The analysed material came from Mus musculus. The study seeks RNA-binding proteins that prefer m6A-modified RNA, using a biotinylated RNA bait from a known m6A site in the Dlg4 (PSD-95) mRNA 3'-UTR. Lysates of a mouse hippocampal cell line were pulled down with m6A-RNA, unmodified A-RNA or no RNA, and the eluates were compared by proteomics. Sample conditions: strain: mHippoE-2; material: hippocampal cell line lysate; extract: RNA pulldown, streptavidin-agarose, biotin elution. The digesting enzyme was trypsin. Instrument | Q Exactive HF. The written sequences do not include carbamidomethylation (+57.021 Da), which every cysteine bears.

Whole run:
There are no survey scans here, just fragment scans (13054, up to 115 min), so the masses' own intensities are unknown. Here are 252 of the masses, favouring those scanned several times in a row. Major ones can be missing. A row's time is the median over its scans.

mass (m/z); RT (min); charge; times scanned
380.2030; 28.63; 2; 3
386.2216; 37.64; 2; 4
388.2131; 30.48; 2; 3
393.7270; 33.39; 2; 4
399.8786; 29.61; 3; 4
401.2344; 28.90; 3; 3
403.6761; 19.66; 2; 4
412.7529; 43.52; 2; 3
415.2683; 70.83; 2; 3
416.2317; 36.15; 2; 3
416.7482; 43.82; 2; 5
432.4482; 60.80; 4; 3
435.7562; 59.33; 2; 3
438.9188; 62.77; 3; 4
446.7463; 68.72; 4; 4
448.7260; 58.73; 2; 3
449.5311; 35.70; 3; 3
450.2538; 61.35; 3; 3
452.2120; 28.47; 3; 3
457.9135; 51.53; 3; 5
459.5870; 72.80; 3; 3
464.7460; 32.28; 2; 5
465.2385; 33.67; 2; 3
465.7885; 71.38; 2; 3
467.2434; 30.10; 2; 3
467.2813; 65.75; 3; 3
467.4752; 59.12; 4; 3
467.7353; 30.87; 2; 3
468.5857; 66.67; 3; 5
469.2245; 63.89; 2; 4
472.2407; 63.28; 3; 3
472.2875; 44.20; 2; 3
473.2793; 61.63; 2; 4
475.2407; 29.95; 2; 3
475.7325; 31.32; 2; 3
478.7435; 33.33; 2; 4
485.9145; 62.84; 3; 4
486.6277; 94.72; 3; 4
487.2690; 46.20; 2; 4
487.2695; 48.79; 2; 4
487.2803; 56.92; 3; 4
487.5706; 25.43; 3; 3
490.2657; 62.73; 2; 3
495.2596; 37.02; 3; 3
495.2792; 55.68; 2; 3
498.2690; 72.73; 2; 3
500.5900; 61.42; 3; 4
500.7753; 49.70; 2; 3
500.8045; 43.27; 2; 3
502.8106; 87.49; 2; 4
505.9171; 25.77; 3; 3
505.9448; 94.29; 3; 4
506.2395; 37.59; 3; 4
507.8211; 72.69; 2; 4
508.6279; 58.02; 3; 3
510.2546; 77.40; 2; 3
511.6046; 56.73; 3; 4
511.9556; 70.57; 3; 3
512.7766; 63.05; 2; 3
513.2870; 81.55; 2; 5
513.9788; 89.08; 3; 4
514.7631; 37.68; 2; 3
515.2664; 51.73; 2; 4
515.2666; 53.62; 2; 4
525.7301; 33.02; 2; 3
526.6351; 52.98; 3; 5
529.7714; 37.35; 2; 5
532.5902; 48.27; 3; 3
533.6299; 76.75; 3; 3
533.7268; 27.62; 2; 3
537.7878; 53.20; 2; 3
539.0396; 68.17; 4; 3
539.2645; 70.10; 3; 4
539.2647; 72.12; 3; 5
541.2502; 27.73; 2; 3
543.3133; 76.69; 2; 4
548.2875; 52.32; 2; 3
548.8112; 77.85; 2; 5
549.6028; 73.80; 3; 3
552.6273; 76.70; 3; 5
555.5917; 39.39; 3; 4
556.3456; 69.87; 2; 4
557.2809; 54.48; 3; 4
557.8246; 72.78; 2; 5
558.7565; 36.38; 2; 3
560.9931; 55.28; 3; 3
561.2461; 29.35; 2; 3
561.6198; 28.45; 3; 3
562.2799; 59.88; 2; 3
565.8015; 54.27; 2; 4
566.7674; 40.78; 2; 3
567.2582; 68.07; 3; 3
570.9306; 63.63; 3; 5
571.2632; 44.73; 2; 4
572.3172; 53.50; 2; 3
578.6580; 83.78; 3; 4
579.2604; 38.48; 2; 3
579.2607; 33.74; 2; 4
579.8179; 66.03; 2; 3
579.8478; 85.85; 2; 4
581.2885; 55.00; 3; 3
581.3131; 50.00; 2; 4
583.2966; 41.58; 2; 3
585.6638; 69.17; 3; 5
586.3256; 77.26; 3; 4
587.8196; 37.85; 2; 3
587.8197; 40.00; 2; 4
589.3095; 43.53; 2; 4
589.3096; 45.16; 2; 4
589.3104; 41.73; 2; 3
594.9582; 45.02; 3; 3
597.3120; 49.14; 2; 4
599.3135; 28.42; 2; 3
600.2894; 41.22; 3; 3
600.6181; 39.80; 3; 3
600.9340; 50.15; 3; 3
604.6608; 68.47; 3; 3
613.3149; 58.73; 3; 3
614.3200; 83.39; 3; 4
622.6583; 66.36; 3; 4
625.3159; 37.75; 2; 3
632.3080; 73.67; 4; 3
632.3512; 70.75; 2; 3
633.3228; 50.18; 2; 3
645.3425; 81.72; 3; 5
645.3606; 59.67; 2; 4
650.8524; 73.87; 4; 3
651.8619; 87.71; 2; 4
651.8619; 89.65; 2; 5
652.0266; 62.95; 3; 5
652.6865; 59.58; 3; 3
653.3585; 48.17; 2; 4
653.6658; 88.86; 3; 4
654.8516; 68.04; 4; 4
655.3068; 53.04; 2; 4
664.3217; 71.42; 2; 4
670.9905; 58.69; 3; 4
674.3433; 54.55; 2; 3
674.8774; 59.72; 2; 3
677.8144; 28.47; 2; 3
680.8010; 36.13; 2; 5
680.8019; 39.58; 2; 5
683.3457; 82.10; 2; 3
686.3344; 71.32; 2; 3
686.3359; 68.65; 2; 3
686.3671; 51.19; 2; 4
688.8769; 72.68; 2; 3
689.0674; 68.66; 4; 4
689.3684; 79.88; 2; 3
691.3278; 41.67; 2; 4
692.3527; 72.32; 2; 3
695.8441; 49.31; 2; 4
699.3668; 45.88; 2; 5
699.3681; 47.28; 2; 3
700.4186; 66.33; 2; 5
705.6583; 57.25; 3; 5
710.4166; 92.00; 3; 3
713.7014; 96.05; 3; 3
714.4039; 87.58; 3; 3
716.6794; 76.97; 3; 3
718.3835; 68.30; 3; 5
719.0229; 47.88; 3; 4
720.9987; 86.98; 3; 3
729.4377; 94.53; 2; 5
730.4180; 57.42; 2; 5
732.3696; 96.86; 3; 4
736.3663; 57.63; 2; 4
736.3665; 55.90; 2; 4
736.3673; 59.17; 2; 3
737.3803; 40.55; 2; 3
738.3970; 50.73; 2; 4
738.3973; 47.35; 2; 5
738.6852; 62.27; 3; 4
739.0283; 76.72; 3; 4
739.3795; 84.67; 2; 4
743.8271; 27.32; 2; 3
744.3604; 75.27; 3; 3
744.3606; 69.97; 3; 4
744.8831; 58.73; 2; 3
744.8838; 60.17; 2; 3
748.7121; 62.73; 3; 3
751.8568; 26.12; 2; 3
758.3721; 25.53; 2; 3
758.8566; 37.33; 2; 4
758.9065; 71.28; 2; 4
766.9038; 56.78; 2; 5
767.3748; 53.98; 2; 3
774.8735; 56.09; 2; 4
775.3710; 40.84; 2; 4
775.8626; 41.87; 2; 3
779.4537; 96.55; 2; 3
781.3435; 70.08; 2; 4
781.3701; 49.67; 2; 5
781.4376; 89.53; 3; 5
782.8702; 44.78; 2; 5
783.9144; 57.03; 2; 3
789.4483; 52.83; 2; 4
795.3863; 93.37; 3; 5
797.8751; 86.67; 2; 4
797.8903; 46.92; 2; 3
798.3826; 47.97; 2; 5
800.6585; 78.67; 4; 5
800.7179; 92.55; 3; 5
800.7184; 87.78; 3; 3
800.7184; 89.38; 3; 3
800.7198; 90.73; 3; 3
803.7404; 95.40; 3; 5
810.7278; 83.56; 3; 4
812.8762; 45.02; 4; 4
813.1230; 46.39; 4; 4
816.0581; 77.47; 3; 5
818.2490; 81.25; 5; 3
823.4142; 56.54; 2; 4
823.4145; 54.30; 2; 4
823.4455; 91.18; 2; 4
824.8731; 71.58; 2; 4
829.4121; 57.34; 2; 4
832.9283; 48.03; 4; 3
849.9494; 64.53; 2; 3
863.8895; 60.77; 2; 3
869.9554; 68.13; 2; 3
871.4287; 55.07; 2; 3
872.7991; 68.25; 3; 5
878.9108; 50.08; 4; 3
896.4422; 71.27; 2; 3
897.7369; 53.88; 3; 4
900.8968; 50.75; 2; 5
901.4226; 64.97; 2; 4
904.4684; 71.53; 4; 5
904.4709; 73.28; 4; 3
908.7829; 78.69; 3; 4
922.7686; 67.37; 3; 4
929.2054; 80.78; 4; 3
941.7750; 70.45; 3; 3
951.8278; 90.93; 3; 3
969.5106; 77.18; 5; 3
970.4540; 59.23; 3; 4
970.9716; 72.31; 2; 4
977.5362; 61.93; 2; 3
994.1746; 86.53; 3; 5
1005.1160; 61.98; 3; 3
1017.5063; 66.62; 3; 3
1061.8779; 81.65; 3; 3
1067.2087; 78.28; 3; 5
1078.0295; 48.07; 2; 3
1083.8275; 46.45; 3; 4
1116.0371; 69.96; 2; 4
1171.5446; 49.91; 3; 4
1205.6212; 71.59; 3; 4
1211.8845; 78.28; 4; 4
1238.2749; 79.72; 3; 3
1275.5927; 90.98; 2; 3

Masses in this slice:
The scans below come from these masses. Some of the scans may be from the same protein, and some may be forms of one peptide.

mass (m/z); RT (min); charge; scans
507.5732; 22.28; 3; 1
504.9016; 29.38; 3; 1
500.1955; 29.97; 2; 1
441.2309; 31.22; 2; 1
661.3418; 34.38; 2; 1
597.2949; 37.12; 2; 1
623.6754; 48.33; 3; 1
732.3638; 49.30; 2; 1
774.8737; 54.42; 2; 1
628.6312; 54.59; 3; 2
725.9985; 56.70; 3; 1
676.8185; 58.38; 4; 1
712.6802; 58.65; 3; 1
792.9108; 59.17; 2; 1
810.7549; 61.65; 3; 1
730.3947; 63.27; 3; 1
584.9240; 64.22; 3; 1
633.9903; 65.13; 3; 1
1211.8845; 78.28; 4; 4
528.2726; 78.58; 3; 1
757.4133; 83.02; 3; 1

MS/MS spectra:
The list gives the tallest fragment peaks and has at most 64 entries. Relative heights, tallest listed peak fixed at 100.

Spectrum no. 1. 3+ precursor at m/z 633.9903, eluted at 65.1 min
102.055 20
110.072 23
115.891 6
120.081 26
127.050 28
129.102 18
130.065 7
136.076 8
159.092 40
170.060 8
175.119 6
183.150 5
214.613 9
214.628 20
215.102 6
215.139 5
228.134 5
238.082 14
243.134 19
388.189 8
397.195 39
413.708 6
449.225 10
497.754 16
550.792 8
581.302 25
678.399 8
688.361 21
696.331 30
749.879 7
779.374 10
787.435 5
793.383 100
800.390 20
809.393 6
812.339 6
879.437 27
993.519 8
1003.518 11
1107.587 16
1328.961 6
Match: SKDAPPFGPPIPN[+0.9840]GTTFR, probability 90%
From: Signal-induced proliferation-associated 1-like protein 3 (Sipa1l3, G3X9J0)
Matched peaks: 120.081 [imm(F)] | 175.119 [y1] | 388.189 [y7-H2O++] | 397.195 [y7++] | 449.225 [b9++] | 497.754 [b10++] | 550.792 [y10++] | 581.302 [y5] | 696.331 [y6] | 749.879 [y14++] | 793.383 [y7] | 800.390 [b8] | 879.437 [b9-H2O] | 1003.518 [y9] | 1107.587 [b11]

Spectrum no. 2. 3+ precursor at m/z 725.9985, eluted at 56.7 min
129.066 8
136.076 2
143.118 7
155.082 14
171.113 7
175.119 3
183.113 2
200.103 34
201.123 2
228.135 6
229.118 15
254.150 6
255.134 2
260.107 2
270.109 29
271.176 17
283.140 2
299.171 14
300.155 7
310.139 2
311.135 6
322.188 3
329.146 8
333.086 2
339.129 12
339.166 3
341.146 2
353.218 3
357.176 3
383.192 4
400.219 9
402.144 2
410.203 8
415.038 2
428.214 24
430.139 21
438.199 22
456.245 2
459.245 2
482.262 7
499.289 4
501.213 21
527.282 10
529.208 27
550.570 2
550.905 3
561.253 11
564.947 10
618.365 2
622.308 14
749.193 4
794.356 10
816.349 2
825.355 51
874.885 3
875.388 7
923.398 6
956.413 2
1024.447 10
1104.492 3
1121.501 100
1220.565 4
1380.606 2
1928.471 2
Match: AGAVEVPGDCVPTEGDYHFR, probability 99%
From: Obscurin-like protein 1 (Obsl1, D3YYU8)
Matched peaks: 129.066 [b2] | 136.076 [imm(Y)] | 143.118 [internal-AV-CO] | 155.082 [internal-PG] | 171.113 [internal-AV] | 175.119 [y1] | 200.103 [b3] | 201.123 [internal-VE-CO] | 228.135 [internal-GAV] | 229.118 [internal-VE] | 254.150 [internal-VPG] | 260.107 [internal-CV] | 270.109 [internal-PGD] | 271.176 [a4] | 299.171 [b4] | 300.155 [internal-AVE] | 322.188 [y2] | 333.086 [internal-GDC] | 357.176 [internal-GAVE] | 383.192 [internal-EVPG] | 400.219 [a5] | 410.203 [b5-H2O] | 428.214 [b5] | 430.139 [internal-PGDC] | 459.245 [y3] | 499.289 [a6] | 527.282 [b6] | 529.208 [internal-PGDCV] | 561.253 [y9++] | 622.308 [y4] | 794.356 [y6] | 816.349 [y14-H2O++] | 825.355 [y14++] | 874.885 [y15++] | 923.398 [y7] | 956.413 [b10] | 1024.447 [y8] | 1121.501 [y9] | 1220.565 [y10] | 1380.606 [y11]

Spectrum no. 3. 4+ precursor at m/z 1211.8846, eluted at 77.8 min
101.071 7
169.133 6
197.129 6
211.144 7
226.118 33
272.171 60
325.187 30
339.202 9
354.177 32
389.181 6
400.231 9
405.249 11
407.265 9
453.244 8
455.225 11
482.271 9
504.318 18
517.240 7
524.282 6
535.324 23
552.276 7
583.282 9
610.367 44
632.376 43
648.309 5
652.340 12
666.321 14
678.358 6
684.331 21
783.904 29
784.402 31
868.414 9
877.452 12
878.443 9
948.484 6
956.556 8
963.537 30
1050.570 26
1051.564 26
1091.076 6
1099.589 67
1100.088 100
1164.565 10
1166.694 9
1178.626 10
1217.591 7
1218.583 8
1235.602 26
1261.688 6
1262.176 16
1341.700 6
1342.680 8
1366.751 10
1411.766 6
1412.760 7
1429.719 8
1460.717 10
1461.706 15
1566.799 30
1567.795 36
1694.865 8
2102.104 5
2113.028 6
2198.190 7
Match: not identified

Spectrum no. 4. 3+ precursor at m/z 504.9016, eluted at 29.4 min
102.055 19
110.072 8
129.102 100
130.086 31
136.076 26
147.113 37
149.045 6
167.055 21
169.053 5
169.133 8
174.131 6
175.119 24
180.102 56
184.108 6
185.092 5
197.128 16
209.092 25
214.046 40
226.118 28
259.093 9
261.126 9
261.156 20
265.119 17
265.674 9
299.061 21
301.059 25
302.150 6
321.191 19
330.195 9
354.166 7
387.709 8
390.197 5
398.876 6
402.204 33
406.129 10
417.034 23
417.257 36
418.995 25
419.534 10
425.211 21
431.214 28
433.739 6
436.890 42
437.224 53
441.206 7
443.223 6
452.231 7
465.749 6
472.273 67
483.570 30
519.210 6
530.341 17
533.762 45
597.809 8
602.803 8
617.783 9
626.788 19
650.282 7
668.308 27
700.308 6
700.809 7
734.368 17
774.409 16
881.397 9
Match: LM[+15.9949]EEIM[+15.9949]SEKENK, probability 90%
From: Probable ATP-dependent RNA helicase DDX5 (Ddx5, Q61656)
Matched peaks: 102.055 [imm(E)] | 129.102 [y1-H2O] | 130.086 [y1-NH3] | 147.113 [y1] | 197.128 [b2-CH4SO] | 261.126 [b2] | 261.156 [y2] | 390.197 [y3] | 441.206 [y7++] | 483.570 [p-CH4SO+++] | 519.210 [b4] | 617.783 [y10-H2O++] | 626.788 [y10++] | 668.308 [y11-CH4SO++] | 700.308 [y11++] | 700.809 [y11++ isotope] | 734.368 [y6] | 881.397 [y7]

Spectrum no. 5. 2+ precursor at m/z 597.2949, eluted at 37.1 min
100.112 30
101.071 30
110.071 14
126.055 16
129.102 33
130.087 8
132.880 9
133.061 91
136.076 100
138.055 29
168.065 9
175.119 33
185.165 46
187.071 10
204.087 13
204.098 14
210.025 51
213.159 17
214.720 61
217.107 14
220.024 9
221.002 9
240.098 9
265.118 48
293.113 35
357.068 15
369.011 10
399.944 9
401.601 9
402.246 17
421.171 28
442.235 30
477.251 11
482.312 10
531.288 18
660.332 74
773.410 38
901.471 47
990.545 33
Match: YEQIEEGAVR, probability 99%
From: Obscurin-like protein 1 (Obsl1, D3YYU8)
Matched peaks: 101.071 [imm(Q)] | 136.076 [imm(Y)] | 175.119 [y1] | 187.071 [internal-EG] | 265.118 [a2] | 293.113 [b2] | 402.246 [y4] | 421.171 [b3] | 442.235 [y8-H2O++] | 531.288 [y5] | 660.332 [y6] | 773.410 [y7] | 901.471 [y8]

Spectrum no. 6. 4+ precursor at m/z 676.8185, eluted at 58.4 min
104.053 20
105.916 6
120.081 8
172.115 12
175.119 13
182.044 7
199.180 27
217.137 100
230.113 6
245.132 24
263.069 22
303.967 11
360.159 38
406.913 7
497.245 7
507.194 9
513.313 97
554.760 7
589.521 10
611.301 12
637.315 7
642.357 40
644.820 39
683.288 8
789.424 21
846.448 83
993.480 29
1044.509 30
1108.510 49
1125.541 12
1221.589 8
Match: CTYLVLDEADRM[+15.9949]LDM[+15.9949]GFEPQIR, probability 90%
From: Probable ATP-dependent RNA helicase DDX17 (Ddx17, Q501J6)
Matched peaks: 104.053 [imm(M)] | 120.081 [imm(F)] | 175.119 [y1] | 263.069 [internal-DM[+15.9949]] | 497.245 [y8++] | 513.313 [y4] | 554.760 [y9++] | 611.301 [y10++] | 642.357 [y5] | 789.424 [y6] | 846.448 [y7] | 993.480 [y8] | 1044.509 [y9-CH4SO] | 1108.510 [y9] | 1221.589 [y10]

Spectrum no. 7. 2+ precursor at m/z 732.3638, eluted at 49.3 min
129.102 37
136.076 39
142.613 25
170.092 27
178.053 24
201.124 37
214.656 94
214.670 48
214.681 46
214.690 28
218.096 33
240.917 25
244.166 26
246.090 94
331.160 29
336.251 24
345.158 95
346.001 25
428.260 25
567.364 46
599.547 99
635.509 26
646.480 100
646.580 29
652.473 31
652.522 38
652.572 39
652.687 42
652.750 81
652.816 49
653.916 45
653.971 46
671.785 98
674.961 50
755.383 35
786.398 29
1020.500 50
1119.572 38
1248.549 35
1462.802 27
Match: NMVVYAGVEEQPK, probability 90%
From: Proteasome activator complex subunit 4 (Psme4, Q5SSW2)
Matched peaks: 129.102 [y1-H2O] | 136.076 [imm(Y)] | 218.096 [a2] | 244.166 [y2] | 246.090 [b2] | 345.158 [b3] | 786.398 [y7] | 1020.500 [y9] | 1119.572 [y10]

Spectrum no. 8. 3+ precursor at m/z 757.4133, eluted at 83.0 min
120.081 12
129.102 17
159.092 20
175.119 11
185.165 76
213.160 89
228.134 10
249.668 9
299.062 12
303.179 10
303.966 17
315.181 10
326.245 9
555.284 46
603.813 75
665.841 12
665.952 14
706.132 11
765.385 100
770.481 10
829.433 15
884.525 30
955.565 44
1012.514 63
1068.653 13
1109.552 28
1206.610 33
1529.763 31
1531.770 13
Match: VLLTWKPPEPPPETSFIYR, probability 90%
From: Obscurin-like protein 1 (Obsl1, D3YYU8)
Matched peaks: 120.081 [imm(F)] | 159.092 [imm(W)] | 175.119 [y1] | 185.165 [a2] | 213.160 [b2] | 315.181 [internal-WK] | 326.245 [b3] | 555.284 [y9++] | 603.813 [y10++] | 765.385 [y13++] | 829.433 [y14++] | 1012.514 [y8] | 1109.552 [y9] | 1206.610 [y10] | 1529.763 [y13]
Likely interfering peptide: AGVM[+15.9949]ALANLLQIQR (2+, m/z 757.43): 228.134 [b3] | 303.179 [y2] | 884.525 [y7] | 955.565 [y8] | 1068.653 [y9]

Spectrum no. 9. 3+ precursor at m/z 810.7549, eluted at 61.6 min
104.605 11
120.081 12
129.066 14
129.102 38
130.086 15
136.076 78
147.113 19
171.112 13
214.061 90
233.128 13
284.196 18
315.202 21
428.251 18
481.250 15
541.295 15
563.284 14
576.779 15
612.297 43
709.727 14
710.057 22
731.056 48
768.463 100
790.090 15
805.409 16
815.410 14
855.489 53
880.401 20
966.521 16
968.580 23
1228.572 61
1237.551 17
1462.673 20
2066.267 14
Match: [-17.0265]-QQPYQM[+15.9949]RPSLYALSPVKEPAK, probability 90%
From: Synaptopodin (Synpo, Q8CC35)
Matched peaks: 129.102 [y1-H2O] | 130.086 [y1-NH3] | 136.076 [imm(Y)] | 147.113 [y1] | 315.202 [y3] | 428.251 [y8++] | 731.056 [y19+++] | 768.463 [y7] | 855.489 [y8] | 968.580 [y9] | 1228.572 [b10] | 1462.673 [b12]

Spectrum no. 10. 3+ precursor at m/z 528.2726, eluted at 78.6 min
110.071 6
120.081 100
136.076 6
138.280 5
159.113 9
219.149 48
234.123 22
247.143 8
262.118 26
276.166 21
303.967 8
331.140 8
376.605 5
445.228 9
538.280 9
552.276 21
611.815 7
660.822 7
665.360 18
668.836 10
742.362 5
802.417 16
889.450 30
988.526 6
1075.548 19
Match: VFNFSVSHIFETR, probability 99%
From: Proteasome activator complex subunit 4 (Psme4, Q5SSW2)
Matched peaks: 110.071 [imm(H)] | 120.081 [imm(F)] | 219.149 [a2] | 234.123 [internal-FN-CO] | 247.143 [b2] | 262.118 [internal-FN] | 276.166 [y2] | 445.228 [y7++] | 538.280 [y9++] | 552.276 [y4] | 611.815 [y10++] | 665.360 [y5] | 668.836 [y11++] | 742.362 [y12++] | 802.417 [y6] | 889.450 [y7] | 988.526 [y8] | 1075.548 [y9]

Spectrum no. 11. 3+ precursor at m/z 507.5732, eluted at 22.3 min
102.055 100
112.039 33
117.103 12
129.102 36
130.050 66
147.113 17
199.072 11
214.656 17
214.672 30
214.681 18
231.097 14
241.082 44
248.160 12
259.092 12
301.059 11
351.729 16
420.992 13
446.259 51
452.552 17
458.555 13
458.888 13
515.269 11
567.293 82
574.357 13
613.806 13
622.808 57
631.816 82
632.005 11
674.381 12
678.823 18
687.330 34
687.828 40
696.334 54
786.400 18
Match: [+42.0106]-SEESNDDKKPTTK, probability 99%
From: Polyribonucleotide 5'-hydroxyl-kinase Clp1 (Clp1, Q99LI9)
Matched peaks: 102.055 [a1] | 129.102 [y1-H2O] | 130.050 [b1] | 147.113 [y1] | 231.097 [a2] | 241.082 [b2-H2O] | 248.160 [y2] | 259.092 [b2] | 351.729 [y6++] | 446.259 [y4] | 515.269 [y9-NH3++] | 567.293 [y10++] | 574.357 [y5] | 622.808 [y11-H2O++] | 631.816 [y11++] | 687.330 [y12-H2O++] | 687.828 [y12-NH3++] | 696.334 [y12++]

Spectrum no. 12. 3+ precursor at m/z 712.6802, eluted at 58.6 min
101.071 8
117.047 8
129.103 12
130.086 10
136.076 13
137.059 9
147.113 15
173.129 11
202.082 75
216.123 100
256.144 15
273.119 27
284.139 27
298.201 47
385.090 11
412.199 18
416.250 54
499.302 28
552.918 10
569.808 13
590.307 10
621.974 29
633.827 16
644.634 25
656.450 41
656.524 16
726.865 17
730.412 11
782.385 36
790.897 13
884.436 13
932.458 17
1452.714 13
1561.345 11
Match: SNAPWQWSGPASHNSLPATK, probability 90%
From: Signal-induced proliferation-associated 1-like protein 3 (Sipa1l3, G3X9J0)
Matched peaks: 101.071 [imm(Q)] | 129.103 [y1-H2O] | 130.086 [y1-NH3] | 147.113 [y1] | 202.082 [b2] | 256.144 [internal-PW-CO] | 273.119 [b3] | 284.139 [internal-PW] | 412.199 [internal-PWQ] | 416.250 [y4] | 590.307 [y12++] | 621.974 [y17+++] | 633.827 [y13++] | 726.865 [y14++] | 730.412 [y7] | 782.385 [y15-NH3++] | 790.897 [y15++] | 932.458 [y17++] | 1452.714 [y14]

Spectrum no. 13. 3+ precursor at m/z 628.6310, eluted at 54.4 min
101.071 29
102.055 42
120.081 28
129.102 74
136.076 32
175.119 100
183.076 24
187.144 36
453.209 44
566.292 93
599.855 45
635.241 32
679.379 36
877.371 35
Match: SREDM[+15.9949]IEAEQIIYDR, probability 90%
From: Proteasome activator complex subunit 4 (Psme4, Q5SSW2)
Matched peaks: 101.071 [imm(Q)] | 102.055 [imm(E)] | 136.076 [imm(Y)] | 175.119 [y1] | 453.209 [y3] | 566.292 [y4] | 635.241 [b5] | 679.379 [y5] | 877.371 [b7]

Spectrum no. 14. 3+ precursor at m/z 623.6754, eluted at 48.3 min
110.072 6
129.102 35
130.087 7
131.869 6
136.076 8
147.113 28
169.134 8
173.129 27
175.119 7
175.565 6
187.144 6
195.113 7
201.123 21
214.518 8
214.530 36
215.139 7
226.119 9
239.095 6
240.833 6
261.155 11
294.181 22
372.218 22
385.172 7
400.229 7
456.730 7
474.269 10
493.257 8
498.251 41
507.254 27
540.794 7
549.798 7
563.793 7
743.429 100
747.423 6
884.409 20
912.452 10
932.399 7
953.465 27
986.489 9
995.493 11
Match: KRDPGSVGDTIPSAELVK, probability 90%
From: Proteasome activator complex subunit 4 (Psme4, Q5SSW2)
Matched peaks: 129.102 [y1-H2O] | 130.087 [y1-NH3] | 147.113 [y1] | 187.144 [internal-TI-CO] | 215.139 [internal-TI] | 372.218 [y7++] | 385.172 [internal-PSAE] | 400.229 [b3] | 456.730 [b9++] | 498.251 [b10-H2O++] | 507.254 [b10++] | 563.793 [b11++] | 743.429 [y7] | 912.452 [b9] | 995.493 [b10-H2O]

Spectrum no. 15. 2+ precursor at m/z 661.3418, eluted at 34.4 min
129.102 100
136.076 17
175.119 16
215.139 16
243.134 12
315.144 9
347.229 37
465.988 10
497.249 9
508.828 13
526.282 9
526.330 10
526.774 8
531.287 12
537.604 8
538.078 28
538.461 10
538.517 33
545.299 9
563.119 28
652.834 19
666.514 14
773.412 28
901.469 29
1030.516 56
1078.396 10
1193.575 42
Compared with scan 5, this peptide measures about 128.09 Da heavier. Shared peaks include scan 5's y1, y5, y7 and y8.
Match: KYEQIEEGAVR, probability 99%
From: Obscurin-like protein 1 (Obsl1, D3YYU8)
Matched peaks: 136.076 [imm(Y)] | 175.119 [y1] | 531.287 [y5] | 773.412 [y7] | 901.469 [y8] | 1030.516 [y9] | 1193.575 [y10]

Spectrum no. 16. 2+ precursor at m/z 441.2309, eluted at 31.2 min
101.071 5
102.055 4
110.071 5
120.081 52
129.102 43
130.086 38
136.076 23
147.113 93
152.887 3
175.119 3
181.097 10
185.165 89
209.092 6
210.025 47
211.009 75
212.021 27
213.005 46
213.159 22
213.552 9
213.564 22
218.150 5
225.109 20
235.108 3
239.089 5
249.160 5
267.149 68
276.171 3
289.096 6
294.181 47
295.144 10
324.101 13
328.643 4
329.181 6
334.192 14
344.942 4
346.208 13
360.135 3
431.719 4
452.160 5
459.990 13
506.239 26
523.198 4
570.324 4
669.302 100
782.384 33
Match: VLYCQAK, probability 99%
From: Obscurin-like protein 1 (Obsl1, D3YYU8)
Matched peaks: 101.071 [imm(Q)] | 129.102 [y1-H2O] | 130.086 [y1-NH3] | 136.076 [imm(Y)] | 147.113 [y1] | 185.165 [a2] | 213.159 [b2] | 218.150 [y2] | 289.096 [internal-CQ] | 324.101 [internal-YC] | 329.181 [y3-NH3] | 346.208 [y3] | 360.135 [internal-CQA] | 452.160 [internal-YCQ] | 506.239 [y4] | 523.198 [internal-YCQA] | 669.302 [y5] | 782.384 [y6]

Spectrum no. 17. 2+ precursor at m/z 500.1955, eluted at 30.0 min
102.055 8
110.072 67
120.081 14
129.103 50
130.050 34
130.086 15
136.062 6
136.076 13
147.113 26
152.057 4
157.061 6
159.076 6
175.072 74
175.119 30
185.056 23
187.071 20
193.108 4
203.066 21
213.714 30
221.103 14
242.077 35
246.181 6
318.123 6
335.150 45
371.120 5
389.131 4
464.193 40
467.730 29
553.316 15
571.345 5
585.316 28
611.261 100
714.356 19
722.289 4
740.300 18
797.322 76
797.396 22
Match: DSGEFECR, probability 99%
From: Obscurin-like protein 1 (Obsl1, D3YYU8)
Matched peaks: 102.055 [imm(E)] | 120.081 [imm(F)] | 159.076 [internal-GE-CO] | 175.072 [a2] | 175.119 [y1] | 185.056 [b2-H2O] | 187.071 [internal-GE] | 203.066 [b2] | 242.077 [b3-H2O] | 318.123 [y2-NH3] | 335.150 [y2] | 371.120 [b4-H2O] | 389.131 [b4] | 464.193 [y3] | 611.261 [y4] | 722.289 [y5-H2O] | 740.300 [y5] | 797.322 [y6]

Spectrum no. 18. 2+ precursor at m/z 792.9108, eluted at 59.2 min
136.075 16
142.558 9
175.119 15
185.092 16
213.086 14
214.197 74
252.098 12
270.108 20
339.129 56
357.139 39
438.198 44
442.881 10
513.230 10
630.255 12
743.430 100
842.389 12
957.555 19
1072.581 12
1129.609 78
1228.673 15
Match: DPGSVGDTIPSAELVK, probability 90%
From: Proteasome activator complex subunit 4 (Psme4, Q5SSW2)
Matched peaks: 185.092 [a2] | 213.086 [b2] | 252.098 [b3-H2O] | 270.108 [b3] | 339.129 [b4-H2O] | 357.139 [b4] | 438.198 [b5-H2O] | 513.230 [b6] | 743.430 [y7] | 842.389 [b9] | 957.555 [y9] | 1072.581 [y10] | 1129.609 [y11] | 1228.673 [y12]

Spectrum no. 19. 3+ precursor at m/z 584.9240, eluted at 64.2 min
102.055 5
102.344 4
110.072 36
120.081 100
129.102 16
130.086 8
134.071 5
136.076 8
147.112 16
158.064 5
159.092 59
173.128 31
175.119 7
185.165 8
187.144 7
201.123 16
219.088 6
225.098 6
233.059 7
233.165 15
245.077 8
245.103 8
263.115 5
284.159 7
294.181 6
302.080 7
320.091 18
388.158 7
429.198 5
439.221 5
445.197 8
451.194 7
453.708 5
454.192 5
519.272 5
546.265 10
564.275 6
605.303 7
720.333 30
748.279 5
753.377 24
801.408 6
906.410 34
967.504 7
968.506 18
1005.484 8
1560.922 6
Match: DGM[+15.9949]ALDEVWDSSHFK, probability 99%
From: Obscurin-like protein 1 (Obsl1, D3YYU8)
Matched peaks: 102.055 [imm(E)] | 110.072 [imm(H)] | 120.081 [imm(F)] | 129.102 [y1-H2O] | 130.086 [y1-NH3] | 147.112 [y1] | 159.092 [imm(W)] | 225.098 [internal-SH] | 245.077 [internal-DE] | 294.181 [y2] | 302.080 [b3-H2O] | 320.091 [b3] | 429.198 [internal-ALDE] | 445.197 [y7-NH3++] | 453.708 [y7++] | 605.303 [y5] | 720.333 [y6] | 748.279 [b7] | 906.410 [y7] | 1005.484 [y8]

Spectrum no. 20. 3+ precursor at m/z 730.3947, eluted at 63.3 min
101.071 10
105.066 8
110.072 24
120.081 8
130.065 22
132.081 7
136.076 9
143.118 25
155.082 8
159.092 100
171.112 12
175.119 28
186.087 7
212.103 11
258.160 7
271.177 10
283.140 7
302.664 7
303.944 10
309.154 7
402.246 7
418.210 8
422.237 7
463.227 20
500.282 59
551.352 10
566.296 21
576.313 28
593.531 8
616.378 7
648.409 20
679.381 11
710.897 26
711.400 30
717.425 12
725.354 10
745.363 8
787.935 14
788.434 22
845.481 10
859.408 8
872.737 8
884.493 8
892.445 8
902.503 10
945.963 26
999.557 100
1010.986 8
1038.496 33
Match: AGGLSGATPGPPNLPGQTTIQVR, probability 90%
From: RNA-binding protein MEX3D (Mex3d, Q3UE17)
Matched peaks: 101.071 [a2] | 175.119 [y1] | 186.087 [b3] | 283.140 [internal-PGQ] | 309.154 [internal-PPN] | 402.246 [y3] | 422.237 [internal-PPNL] | 463.227 [internal-PGPPN] | 500.282 [y9++] | 576.313 [internal-PGPPNL] | 616.378 [y5] | 710.897 [y13++] | 711.400 [y13++ isotope] | 717.425 [y6] | 787.935 [y15++] | 788.434 [y15++ isotope] | 845.481 [y7] | 884.493 [y8-H2O] | 902.503 [y8] | 999.557 [y9]

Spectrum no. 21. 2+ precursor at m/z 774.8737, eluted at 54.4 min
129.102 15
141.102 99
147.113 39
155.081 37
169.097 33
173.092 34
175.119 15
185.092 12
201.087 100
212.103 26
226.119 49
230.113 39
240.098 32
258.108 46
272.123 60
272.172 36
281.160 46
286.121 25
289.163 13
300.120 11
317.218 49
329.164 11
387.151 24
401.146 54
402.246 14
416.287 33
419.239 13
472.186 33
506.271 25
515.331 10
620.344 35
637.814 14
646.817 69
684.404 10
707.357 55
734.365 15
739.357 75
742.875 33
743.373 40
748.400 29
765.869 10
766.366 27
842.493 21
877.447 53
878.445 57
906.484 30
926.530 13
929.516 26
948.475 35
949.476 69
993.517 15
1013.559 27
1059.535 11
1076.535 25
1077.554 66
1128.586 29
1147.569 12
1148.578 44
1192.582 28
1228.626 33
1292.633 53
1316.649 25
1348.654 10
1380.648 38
Match: not identified

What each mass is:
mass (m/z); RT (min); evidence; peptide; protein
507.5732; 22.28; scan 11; [+42.0106]-SEESNDDKKPTTK; Clp1
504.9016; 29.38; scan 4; LM[+15.9949]EEIM[+15.9949]SEKENK; Ddx5
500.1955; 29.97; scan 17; DSGEFECR; Obsl1
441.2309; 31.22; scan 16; VLYCQAK; Obsl1
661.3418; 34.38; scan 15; KYEQIEEGAVR; Obsl1
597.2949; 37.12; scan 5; YEQIEEGAVR; Obsl1
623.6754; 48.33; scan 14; KRDPGSVGDTIPSAELVK; Psme4
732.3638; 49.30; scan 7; NMVVYAGVEEQPK; Psme4
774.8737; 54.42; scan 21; unassigned; -
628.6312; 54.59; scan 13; SREDM[+15.9949]IEAEQIIYDR; Psme4
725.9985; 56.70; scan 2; AGAVEVPGDCVPTEGDYHFR; Obsl1
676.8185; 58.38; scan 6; CTYLVLDEADRM[+15.9949]LDM[+15.9949]GFEPQIR; Ddx17
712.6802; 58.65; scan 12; SNAPWQWSGPASHNSLPATK; Sipa1l3
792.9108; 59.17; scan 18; DPGSVGDTIPSAELVK; Psme4
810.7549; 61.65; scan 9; [-17.0265]-QQPYQM[+15.9949]RPSLYALSPVKEPAK; Synpo
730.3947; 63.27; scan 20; AGGLSGATPGPPNLPGQTTIQVR; Mex3d
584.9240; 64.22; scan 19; DGM[+15.9949]ALDEVWDSSHFK; Obsl1
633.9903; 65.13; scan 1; SKDAPPFGPPIPN[+0.9840]GTTFR; Sipa1l3
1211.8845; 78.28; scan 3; unassigned; -
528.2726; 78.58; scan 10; VFNFSVSHIFETR; Psme4
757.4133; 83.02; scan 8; VLLTWKPPEPPPETSFIYR; Obsl1

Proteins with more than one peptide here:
- Scans 1 and 12: 2 peptides of Signal-induced proliferation-associated 1-like protein 3 (Sipa1l3, G3X9J0). These scans cover residues 764-781 and 1072-1091 of its 1776 residues.
- Scans 2, 5, 8, 15, 16, 17 and 19: 7 peptides of Obscurin-like protein 1 (Obsl1, D3YYU8). These scans cover residues 164-178, 306-312, 385-395, 534-552, 572-591 and 782-789 of its 1804 residues.
- Scans 7, 10, 13, 14 and 18: 5 peptides of Proteasome activator complex subunit 4 (Psme4, Q5SSW2). These scans cover residues 609-621, 1282-1294, 1298-1312 and 1741-1758 of its 1843 residues.